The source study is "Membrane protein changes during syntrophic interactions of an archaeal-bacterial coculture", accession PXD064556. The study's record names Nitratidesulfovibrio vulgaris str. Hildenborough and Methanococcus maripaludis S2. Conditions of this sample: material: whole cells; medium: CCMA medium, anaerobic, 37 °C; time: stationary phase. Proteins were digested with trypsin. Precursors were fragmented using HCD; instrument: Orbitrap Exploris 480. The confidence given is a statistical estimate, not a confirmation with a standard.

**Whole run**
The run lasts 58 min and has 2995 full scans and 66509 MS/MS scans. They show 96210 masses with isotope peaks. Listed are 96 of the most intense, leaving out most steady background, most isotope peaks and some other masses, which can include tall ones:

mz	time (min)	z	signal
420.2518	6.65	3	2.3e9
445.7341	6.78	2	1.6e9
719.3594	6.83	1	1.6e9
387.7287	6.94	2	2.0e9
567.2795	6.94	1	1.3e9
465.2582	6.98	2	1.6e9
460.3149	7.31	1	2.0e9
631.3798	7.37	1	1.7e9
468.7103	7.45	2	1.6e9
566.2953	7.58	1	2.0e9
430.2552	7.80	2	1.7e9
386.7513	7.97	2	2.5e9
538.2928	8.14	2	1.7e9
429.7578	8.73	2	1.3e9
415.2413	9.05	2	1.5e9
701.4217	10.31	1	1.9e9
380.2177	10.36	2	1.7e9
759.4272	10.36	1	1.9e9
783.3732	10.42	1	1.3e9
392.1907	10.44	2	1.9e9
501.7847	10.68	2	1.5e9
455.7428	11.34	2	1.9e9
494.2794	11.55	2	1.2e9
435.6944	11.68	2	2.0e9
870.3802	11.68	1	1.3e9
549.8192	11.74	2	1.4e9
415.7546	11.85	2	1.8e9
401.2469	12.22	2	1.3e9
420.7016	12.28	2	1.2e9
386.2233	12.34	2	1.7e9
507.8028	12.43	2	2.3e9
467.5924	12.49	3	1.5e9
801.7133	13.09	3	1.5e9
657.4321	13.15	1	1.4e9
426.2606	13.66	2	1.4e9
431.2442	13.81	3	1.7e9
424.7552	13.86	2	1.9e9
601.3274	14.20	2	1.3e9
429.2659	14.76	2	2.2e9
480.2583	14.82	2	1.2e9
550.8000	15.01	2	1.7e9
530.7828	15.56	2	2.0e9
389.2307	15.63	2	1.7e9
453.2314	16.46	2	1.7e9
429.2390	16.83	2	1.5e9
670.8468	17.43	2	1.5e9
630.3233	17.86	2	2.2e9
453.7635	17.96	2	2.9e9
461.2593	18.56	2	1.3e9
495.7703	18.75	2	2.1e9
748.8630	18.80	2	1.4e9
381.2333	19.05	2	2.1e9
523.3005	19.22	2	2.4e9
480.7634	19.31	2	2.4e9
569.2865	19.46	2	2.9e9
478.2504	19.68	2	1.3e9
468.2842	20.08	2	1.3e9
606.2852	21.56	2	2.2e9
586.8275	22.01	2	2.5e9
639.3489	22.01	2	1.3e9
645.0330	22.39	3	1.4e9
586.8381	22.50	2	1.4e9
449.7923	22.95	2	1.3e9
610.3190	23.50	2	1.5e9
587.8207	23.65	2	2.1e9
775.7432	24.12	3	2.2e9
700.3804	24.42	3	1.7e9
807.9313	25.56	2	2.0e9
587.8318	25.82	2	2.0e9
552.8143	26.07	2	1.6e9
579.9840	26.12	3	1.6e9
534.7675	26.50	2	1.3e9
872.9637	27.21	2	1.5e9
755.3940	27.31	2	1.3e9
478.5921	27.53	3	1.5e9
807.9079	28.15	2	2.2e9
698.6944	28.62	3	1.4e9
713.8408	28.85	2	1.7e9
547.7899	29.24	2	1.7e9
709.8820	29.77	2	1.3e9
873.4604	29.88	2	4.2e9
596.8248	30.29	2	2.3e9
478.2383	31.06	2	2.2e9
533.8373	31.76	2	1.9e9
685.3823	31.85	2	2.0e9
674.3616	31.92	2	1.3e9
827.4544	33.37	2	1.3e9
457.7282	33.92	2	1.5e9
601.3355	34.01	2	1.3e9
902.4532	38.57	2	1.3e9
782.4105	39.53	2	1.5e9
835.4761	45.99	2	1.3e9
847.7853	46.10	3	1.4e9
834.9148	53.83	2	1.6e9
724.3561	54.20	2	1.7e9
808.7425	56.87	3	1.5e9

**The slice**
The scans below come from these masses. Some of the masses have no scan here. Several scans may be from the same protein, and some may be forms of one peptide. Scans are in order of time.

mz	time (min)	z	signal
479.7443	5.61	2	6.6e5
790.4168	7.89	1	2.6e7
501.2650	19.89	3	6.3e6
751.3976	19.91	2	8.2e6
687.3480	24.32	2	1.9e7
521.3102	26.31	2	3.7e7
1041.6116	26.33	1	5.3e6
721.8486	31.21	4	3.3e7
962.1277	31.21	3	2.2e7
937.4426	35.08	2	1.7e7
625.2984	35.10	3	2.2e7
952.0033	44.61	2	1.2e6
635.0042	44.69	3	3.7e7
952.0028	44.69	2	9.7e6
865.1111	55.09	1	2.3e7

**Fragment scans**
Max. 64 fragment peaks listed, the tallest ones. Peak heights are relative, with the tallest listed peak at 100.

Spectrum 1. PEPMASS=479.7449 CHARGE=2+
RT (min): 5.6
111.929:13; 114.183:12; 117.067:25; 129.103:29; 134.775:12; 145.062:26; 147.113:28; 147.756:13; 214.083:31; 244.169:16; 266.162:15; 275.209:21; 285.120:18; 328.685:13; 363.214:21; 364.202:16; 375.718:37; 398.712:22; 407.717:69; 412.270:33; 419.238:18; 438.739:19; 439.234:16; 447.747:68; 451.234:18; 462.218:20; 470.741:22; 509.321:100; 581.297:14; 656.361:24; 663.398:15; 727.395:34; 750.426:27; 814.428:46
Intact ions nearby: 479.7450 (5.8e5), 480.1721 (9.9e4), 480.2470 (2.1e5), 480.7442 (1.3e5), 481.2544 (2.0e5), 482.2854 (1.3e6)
Potential peptides:
1. GSSAM(+15.99)PHKK (99%)
Ion assignments:
mz,ion
509.321,y4
407.717,y7²⁺
447.747,prec-CH4SO²⁺
814.428,y7
375.718,y7-CH4SO²⁺
727.395,y6
412.270,y3
214.083,b3-H2O
129.103,y1-H2O
147.113,y1
750.426,y7-CH4SO
145.062,b2
117.067,a2
656.361,y5
398.712,y7-H2O²⁺
470.741,prec-H2O²⁺
363.214,int. PHK
275.209,y2
451.234,y8²⁺
285.120,b4-H2O
419.238,y8-CH4SO²⁺
364.202,y6²⁺
663.398,y6-CH4SO
266.162,int. HK
328.685,y5²⁺

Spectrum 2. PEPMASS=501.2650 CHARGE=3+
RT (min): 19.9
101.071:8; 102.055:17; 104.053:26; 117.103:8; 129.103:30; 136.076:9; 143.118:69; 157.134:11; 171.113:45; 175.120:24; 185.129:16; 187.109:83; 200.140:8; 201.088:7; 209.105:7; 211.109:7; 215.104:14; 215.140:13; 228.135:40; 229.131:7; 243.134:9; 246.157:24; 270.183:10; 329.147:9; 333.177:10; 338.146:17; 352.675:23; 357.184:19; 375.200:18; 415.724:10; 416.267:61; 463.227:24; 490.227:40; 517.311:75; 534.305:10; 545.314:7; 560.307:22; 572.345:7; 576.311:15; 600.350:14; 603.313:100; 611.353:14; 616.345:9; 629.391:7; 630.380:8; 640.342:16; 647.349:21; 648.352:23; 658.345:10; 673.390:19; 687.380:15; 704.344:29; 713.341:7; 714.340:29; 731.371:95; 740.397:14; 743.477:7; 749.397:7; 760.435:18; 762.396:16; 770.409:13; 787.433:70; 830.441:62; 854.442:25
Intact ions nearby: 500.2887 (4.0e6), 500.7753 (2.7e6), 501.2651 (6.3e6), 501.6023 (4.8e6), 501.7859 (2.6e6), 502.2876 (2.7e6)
Potential peptides:
1. KNPISAENMTGLAR (99%)
Ion assignments:
mz,ion
517.311,y5
416.267,y4
104.053,immonium M
854.442,b8
175.120,y1
246.157,y2
648.352,y6
102.055,immonium E
762.396,y7
611.353,b6
740.397,b7
229.131,y2-NH3
Likely interfering peptide: GIVQLDEAR/2 at m/z 500.78, with b2 171.113, b3 270.183, y3 375.200, y4 490.227, y5 603.313, y6 731.371, y7 830.441

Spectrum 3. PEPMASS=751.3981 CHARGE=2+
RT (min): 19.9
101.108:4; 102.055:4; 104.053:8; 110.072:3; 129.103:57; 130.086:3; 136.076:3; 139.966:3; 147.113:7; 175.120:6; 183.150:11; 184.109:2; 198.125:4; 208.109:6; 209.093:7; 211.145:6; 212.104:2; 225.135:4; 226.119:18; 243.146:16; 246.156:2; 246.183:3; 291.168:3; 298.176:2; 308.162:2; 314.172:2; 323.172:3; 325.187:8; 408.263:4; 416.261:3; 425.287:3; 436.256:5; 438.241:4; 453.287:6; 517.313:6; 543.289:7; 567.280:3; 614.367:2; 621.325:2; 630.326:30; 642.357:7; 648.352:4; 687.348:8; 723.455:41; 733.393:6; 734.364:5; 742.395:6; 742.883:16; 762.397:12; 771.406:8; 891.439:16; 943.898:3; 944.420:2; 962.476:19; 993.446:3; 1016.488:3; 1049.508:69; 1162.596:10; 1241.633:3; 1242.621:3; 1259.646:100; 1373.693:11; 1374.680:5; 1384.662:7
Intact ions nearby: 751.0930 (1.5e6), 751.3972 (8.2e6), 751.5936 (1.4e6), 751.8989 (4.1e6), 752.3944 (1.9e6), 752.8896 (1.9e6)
The same neutral mass as scan 2, at another charge and at about the same time. Shared peaks include scan 2's y1, y2, y4, y5, y6 and y7.
Potential peptides:
1. KNPISAENMTGLAR (99%)
Ion assignments:
mz,ion
1259.646,y12
1049.508,y10
630.326,y12²⁺
962.476,y9
226.119,b2-NH3
243.146,b2
742.883,prec-NH3²⁺
891.439,y8
762.397,y7
183.150,int. PI-CO
1373.693,y13
1162.596,y11
687.348,y13²⁺
104.053,immonium M
325.187,int. NPI
175.120,y1
742.395,prec-H2O²⁺
211.145,int. PI
453.287,b4
517.313,y5
436.256,b4-NH3
225.135,b2-H2O
648.352,y6
102.055,immonium E
101.108,a1
1242.621,y12-NH3
425.287,a4
323.172,b3-NH3
416.261,y4
1241.633,y12-H2O
298.176,int. PIS
184.109,int. NP-CO
212.104,int. NP
246.156,y2
621.325,y12-H2O²⁺

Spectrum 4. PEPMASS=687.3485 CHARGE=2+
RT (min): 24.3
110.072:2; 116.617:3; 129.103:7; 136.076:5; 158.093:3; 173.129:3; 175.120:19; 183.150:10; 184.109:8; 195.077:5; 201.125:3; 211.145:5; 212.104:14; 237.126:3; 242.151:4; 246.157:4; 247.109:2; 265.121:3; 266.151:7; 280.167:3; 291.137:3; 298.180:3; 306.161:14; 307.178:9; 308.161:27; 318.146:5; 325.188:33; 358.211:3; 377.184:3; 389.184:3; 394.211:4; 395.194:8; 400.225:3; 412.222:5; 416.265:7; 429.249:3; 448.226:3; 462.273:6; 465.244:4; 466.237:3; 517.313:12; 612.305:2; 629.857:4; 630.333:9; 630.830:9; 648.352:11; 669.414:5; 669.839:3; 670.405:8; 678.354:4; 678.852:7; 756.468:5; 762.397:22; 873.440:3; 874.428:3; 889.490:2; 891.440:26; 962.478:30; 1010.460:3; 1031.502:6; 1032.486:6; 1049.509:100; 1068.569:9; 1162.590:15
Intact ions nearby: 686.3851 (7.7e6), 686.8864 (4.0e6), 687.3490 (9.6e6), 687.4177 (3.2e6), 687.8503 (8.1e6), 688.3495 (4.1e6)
Against scan 2, the neutral mass is about 128.09 Da lighter. Recurring here: scan 2's y1, y2, y4, y5, y6 and y7. Moved by the same mass: scan 2's b7 to 612.305 (b6 here).
Potential peptides:
1. NPISAENMTGLAR (99%)
Ion assignments:
mz,ion
1049.509,y10
325.188,b3
962.478,y9
308.161,b3-NH3
891.440,y8
762.397,y7
175.120,y1
1162.590,y11
212.104,b2
517.313,y5
648.352,y6
183.150,int. PI-CO
630.830,y12²⁺ 13C
630.333,y12²⁺
307.178,b3-H2O
395.194,b4-NH3
184.109,a2
416.265,y4
1031.502,y10-H2O
1032.486,y10-NH3
412.222,b4
211.145,int. PI
195.077,b2-NH3
246.157,y2
465.244,b5-H2O
242.151,int. GLA
394.211,b4-H2O
298.180,int. PIS
201.125,int. IS
280.167,int. PIS-H2O
173.129,int. IS-CO
466.237,b5-NH3
158.093,y1-NH3
612.305,b6

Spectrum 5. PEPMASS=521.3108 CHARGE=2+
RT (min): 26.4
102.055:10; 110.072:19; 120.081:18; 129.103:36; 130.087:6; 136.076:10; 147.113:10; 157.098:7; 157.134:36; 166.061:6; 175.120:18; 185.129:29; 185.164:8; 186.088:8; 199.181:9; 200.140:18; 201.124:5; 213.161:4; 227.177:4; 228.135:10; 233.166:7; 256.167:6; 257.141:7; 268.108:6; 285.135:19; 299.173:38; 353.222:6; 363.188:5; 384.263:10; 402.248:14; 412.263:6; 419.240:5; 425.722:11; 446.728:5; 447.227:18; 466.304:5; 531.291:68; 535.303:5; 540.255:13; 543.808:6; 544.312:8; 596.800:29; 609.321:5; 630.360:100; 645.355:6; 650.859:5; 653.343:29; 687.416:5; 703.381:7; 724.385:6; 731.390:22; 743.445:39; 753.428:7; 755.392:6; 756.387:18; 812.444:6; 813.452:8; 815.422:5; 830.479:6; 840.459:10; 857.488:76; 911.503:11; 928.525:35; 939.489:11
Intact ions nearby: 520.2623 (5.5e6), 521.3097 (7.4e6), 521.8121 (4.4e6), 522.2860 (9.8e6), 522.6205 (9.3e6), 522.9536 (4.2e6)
Potential peptides:
1. LANLVENLR (99%)
Ion assignments:
mz,ion
630.360,y5
857.488,y7
531.291,y4
743.445,y6
299.173,b3
157.134,a2
928.525,y8
185.129,b2
200.140,int. NL-CO
175.120,y1
402.248,y3
911.503,y8-NH3
228.135,int. NL
840.459,y7-NH3
102.055,immonium E
185.164,int. LV-CO
186.088,int. AN
257.141,y4-H2O²⁺
213.161,int. LV

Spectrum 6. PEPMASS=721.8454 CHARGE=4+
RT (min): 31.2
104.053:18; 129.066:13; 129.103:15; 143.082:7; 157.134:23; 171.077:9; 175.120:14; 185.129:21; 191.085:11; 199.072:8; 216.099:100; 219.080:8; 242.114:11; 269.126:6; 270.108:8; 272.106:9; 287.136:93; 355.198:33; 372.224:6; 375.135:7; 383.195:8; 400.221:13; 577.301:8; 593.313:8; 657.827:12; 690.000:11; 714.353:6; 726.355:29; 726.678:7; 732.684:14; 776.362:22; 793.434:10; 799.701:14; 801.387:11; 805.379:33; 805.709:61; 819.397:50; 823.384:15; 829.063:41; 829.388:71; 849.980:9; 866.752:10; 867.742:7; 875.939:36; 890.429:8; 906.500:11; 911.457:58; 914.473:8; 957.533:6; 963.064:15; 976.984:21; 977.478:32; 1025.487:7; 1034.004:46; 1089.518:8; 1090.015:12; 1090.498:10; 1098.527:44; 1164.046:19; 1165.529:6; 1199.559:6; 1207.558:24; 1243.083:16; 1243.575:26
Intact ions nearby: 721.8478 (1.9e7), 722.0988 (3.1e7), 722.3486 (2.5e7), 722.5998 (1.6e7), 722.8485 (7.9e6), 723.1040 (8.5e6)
Potential peptides:
1. TNALASMENMALWHERDISHSSVER (99%)
Ion assignments:
mz,ion
216.099,b2
287.136,b3
805.709,y20³⁺ 13C
911.457,y15²⁺
819.397,y13²⁺
1034.004,y17²⁺
1098.527,y18²⁺
829.063,y21³⁺
875.939,y14²⁺
805.379,y20³⁺
977.478,y16²⁺ 13C
726.355,y12²⁺
1243.575,y21²⁺ 13C
1207.558,y20²⁺
157.134,int. AL-CO
776.362,y19³⁺
976.984,y16²⁺
185.129,int. AL
1164.046,y19²⁺
104.053,immonium M
1243.083,y21²⁺
175.120,y1
732.684,y18³⁺
400.221,b4
657.827,y11²⁺
1090.015,y18-NH3²⁺
191.085,int. SM-CO
801.387,y7
866.752,y22³⁺
577.301,y5
890.429,y23³⁺
219.080,int. SM
383.195,b4-NH3
914.473,y8
199.072,b2-NH3
593.313,y10²⁺
270.108,b3-NH3
1089.518,y18-H2O²⁺
1025.487,y17-NH3²⁺
375.135,int. MEN
714.353,y6
269.126,b3-H2O
372.224,a4

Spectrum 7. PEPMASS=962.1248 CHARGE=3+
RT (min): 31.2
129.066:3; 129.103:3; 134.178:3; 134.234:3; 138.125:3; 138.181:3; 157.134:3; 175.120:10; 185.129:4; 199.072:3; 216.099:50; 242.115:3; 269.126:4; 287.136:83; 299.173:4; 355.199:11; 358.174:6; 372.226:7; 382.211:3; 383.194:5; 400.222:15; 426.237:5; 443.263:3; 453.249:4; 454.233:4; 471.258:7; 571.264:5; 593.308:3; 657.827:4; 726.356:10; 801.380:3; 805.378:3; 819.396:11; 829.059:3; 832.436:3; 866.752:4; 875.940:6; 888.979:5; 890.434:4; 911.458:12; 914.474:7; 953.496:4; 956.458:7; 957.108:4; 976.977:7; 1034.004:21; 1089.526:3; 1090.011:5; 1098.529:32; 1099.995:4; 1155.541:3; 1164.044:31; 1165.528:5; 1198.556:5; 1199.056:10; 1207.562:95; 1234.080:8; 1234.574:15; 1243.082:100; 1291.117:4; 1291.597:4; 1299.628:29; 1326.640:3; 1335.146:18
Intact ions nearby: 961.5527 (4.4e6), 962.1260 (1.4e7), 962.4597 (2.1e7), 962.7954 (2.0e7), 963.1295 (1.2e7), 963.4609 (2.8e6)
The same neutral mass as scan 6, at another charge and at about the same time. The peaks in common include that scan's y16²⁺, y17²⁺, y18²⁺, y19²⁺, y20²⁺, y21²⁺, y22³⁺ and y23³⁺.
Potential peptides:
1. TNALASMENMALWHERDISHSSVER (99%)
Ion assignments:
mz,ion
1243.082,y21²⁺
1207.562,y20²⁺
287.136,b3
216.099,b2
1098.529,y18²⁺
1164.044,y19²⁺
1299.628,y22²⁺
1034.004,y17²⁺
1335.146,y23²⁺
400.222,b4
1234.574,y21-NH3²⁺
911.458,y15²⁺
819.396,y13²⁺
1199.056,y20-NH3²⁺
726.356,y12²⁺
175.120,y1
1234.080,y21-H2O²⁺
914.474,y8
956.458,prec-NH3³⁺
372.226,a4
471.258,b5
976.977,y16²⁺
875.940,y14²⁺
1090.011,y18-NH3²⁺
1198.556,y20-H2O²⁺
383.194,b4-NH3
890.434,y23³⁺
866.752,y22³⁺
185.129,int. AL
454.233,b5-NH3
299.173,int. NAL
453.249,b5-H2O
657.827,y11²⁺
1291.117,b23²⁺
269.126,b3-H2O
157.134,int. AL-CO
382.211,b4-H2O
1089.526,y18-H2O²⁺
1155.541,y19-NH3²⁺
801.380,y7
443.263,a5
1326.640,y23-NH3²⁺
593.308,y10²⁺
199.072,b2-NH3

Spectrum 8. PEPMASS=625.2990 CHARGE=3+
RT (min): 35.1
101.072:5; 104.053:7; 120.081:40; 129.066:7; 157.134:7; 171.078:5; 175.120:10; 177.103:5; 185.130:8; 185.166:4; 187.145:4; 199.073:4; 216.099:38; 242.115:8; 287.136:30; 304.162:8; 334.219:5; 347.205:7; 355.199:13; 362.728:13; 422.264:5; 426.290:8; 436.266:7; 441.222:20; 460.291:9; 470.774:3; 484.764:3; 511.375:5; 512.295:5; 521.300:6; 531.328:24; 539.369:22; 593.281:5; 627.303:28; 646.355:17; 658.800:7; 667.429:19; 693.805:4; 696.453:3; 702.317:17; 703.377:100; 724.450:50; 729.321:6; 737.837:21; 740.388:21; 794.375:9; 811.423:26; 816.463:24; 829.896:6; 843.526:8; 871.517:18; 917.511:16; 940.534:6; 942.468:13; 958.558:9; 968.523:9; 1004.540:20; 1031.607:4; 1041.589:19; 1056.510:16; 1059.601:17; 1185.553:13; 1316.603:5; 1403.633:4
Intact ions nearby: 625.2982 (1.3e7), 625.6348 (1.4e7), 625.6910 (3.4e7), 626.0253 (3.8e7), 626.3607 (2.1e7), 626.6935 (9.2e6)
Relative to scan 6, this peptide measures about 1010.48 Da lighter. The peaks in common include scan 6's b2, b3 and y1. Shifted by that mass, divided by the ion's charge: scan 6's y18²⁺ to 593.281 (y9²⁺ here), y19²⁺ to 658.800 (y10²⁺ here), y20²⁺ to 702.317 (y11²⁺ here), y21²⁺ to 737.837 (y12²⁺ here).
Potential peptides:
1. TNALASMENMALWHER (99%)
Ion assignments:
mz,ion
216.099,b2
287.136,b3
627.303,y4
811.423,y6
737.837,y12²⁺
740.388,y5
441.222,y3
702.317,y11²⁺
1056.510,y8
1185.553,y9
942.468,y7
175.120,y1
794.375,y13²⁺
304.162,y2
104.053,immonium M
658.800,y10²⁺
729.321,y12-NH3²⁺
829.896,y14²⁺
1316.603,y10
593.281,y9²⁺
693.805,y11-NH3²⁺
1403.633,y11
199.073,b2-NH3
Likely interfering peptide: RVLGIQGFSTLGDALTAR/3 at m/z 625.69, with y3 347.205, y4 460.291, y5 531.328, b5 539.369, y6 646.355, b6 667.429, y7 703.377, b7 724.450, y8 816.463, b8 871.517, y9 917.511, b9 958.558, y10 1004.540, b10 1059.601

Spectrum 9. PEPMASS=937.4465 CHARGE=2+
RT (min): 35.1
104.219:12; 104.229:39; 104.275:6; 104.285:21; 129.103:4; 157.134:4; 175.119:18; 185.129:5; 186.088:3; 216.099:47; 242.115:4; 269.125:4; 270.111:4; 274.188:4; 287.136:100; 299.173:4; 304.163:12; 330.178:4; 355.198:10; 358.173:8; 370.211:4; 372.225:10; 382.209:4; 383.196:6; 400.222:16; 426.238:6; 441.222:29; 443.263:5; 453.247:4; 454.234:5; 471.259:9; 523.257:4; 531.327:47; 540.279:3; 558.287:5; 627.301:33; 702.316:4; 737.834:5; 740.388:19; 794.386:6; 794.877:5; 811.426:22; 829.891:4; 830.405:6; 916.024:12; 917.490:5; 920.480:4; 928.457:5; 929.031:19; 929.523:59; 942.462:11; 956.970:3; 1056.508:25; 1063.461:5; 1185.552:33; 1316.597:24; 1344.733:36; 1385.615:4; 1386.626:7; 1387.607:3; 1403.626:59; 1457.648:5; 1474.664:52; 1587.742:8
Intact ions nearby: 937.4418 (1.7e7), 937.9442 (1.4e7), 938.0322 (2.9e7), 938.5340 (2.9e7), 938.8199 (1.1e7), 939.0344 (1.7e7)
The same neutral mass as scan 8, in a different charge state and at about the same time. Recurring here: that scan's y7, y8, y9, y10, y11, y11²⁺, y12²⁺ and y14²⁺.
Potential peptides:
1. TNALASMENMALWHER (99%)
Ion assignments:
mz,ion
287.136,b3
1403.626,y11
1474.664,y12
216.099,b2
627.301,y4
1185.552,y9
441.222,y3
1056.508,y8
1316.597,y10
811.426,y6
740.388,y5
175.119,y1
400.222,b4
304.163,y2
942.462,y7
372.225,a4
471.259,b5
1587.742,y13
383.196,b4-NH3
454.234,b5-NH3
737.834,y12²⁺
443.263,a5
1457.648,y12-NH3
1063.461,b10
185.129,int. AL
558.287,b6
702.316,y11²⁺
453.247,b5-H2O
370.211,int. NALA
269.125,b3-H2O
382.209,b4-H2O
829.891,y14²⁺
299.173,int. NAL
157.134,int. AL-CO
1385.615,y11-H2O
270.111,b3-NH3
540.279,b6-H2O
186.088,int. NA

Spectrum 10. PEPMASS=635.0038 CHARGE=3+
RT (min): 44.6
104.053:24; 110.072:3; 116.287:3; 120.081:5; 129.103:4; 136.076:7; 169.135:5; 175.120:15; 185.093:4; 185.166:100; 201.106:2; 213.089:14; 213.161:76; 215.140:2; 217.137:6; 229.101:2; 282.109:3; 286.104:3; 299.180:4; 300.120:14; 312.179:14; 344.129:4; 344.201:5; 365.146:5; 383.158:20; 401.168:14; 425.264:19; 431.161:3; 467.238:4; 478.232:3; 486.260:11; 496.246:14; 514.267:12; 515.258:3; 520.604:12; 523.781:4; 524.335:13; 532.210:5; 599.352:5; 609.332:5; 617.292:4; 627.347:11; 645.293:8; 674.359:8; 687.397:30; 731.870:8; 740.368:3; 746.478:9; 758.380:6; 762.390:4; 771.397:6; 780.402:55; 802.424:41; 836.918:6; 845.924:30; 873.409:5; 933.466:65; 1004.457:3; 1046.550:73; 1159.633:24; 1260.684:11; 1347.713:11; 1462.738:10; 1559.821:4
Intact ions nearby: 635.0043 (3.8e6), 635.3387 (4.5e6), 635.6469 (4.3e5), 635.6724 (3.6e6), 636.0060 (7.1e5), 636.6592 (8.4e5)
Potential peptides:
1. VIMPDSTILMDYVLHR (99%)
Ion assignments:
mz,ion
185.166,a2
213.161,b2
1046.550,y8
933.466,y7
780.402,y13²⁺
802.424,y6
687.397,y5
845.924,y14²⁺
1159.633,y9
104.053,immonium M
425.264,y3
175.120,y1
401.168,int. PDST
300.120,int. PDS
213.089,int. PD
312.179,y2
524.335,y4
520.604,y13³⁺
1347.713,y11
1260.684,y10
1462.738,y12
674.359,y11²⁺
731.870,y12²⁺
136.076,immonium Y
771.397,y13-H2O²⁺
836.918,y14-H2O²⁺
344.201,b3
344.129,int. MPD
523.781,y8²⁺
467.238,y7²⁺
185.093,int. PD-CO
282.109,int. PDS-H2O
110.072,immonium H
431.161,int. MPDS
229.101,int. MP
201.106,int. MP-CO
215.140,int. TI

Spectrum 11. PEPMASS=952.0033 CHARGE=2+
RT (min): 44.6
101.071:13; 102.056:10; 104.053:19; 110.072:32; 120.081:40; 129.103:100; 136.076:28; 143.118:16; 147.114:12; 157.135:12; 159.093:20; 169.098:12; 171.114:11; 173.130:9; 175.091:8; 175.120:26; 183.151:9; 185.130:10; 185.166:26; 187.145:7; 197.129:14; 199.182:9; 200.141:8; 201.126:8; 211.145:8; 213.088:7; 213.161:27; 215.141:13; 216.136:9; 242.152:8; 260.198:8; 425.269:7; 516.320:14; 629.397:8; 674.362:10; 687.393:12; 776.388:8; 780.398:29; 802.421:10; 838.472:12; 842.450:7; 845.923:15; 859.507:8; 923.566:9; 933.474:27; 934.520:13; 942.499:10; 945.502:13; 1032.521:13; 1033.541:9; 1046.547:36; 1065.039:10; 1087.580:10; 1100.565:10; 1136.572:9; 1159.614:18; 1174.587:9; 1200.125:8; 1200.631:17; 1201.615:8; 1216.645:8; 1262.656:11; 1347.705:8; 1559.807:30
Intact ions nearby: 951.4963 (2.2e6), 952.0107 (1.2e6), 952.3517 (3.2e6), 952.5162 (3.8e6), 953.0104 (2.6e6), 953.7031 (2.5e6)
Same neutral mass as scan 10, at another charge and at about the same time. Shared peaks include that scan's y6, y7, y8, y9, y11, y11²⁺, y13²⁺ and y14²⁺.
Potential peptides:
1. VIMPDSTILMDYVLHR (99%)
Ion assignments:
mz,ion
1046.547,y8
110.072,immonium H
1559.807,y13
780.398,y13²⁺
136.076,immonium Y
933.474,y7
213.161,b2
185.166,a2
175.120,y1
104.053,immonium M
1159.614,y9
845.923,y14²⁺
687.393,y5
802.421,y6
674.362,y11²⁺
1347.705,y11
425.269,y3

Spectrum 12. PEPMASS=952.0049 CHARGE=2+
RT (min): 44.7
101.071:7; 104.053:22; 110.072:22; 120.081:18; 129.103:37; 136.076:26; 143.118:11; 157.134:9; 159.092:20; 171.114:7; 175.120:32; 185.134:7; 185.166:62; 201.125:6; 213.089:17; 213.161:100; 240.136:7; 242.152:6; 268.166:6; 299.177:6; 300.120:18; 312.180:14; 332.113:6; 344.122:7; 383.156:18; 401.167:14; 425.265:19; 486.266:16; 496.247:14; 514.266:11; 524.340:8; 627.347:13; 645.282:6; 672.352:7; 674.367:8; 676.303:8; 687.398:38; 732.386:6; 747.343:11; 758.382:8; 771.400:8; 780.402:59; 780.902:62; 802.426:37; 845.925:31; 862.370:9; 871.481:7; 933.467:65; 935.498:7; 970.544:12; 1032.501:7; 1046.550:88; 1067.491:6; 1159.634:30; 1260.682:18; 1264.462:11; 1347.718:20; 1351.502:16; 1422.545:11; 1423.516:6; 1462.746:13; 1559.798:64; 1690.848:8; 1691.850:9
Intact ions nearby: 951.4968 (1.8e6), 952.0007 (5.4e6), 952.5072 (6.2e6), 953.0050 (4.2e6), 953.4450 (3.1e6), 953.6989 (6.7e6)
The same precursor as scan 11 and at about the same time. Recurring here: that scan's y7, y8, y9, y11, y11²⁺, y13, y13²⁺ and y14²⁺.
Potential peptides:
1. VIMPDSTILMDYVLHR (99%)
Ion assignments:
mz,ion
213.161,b2
1046.550,y8
933.467,y7
1559.798,y13
780.902,y13²⁺ 13C
185.166,a2
780.402,y13²⁺
687.398,y5
802.426,y6
175.120,y1
845.925,y14²⁺
1159.634,y9
136.076,immonium Y
110.072,immonium H
104.053,immonium M
1347.718,y11
425.265,y3
1260.682,y10
300.120,int. PDS
213.089,int. PD
312.180,y2
401.167,int. PDST
1462.746,y12
1691.850,y14 13C
674.367,y11²⁺
771.400,y13-H2O²⁺
1690.848,y14

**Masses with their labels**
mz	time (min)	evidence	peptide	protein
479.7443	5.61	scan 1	GSSAM(+15.99)PHKK	purB
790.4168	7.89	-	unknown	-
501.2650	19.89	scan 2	KNPISAENMTGLAR	purB
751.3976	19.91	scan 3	KNPISAENMTGLAR	purB
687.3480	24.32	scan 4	NPISAENMTGLAR	purB
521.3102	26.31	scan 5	LANLVENLR	purB
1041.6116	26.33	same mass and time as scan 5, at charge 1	LANLVENLR	purB
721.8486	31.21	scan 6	TNALASMENMALWHERDISHSSVER	purB
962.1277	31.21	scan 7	TNALASMENMALWHERDISHSSVER	purB
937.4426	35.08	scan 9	TNALASMENMALWHER	purB
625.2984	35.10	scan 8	TNALASMENMALWHER	purB
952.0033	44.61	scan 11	VIMPDSTILMDYVLHR	purB
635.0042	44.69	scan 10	VIMPDSTILMDYVLHR	purB
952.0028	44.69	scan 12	VIMPDSTILMDYVLHR	purB
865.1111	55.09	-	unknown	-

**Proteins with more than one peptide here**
- Scans 1, 2, 3, 4, 5, 6, 7, 8, 9, 10, 11 and 12: 7 peptides of Adenylosuccinate lyase (purB, Q727B3, Nitratidesulfovibrio vulgaris). These scans cover residues 261-282 and 286-335 of its 430 residues.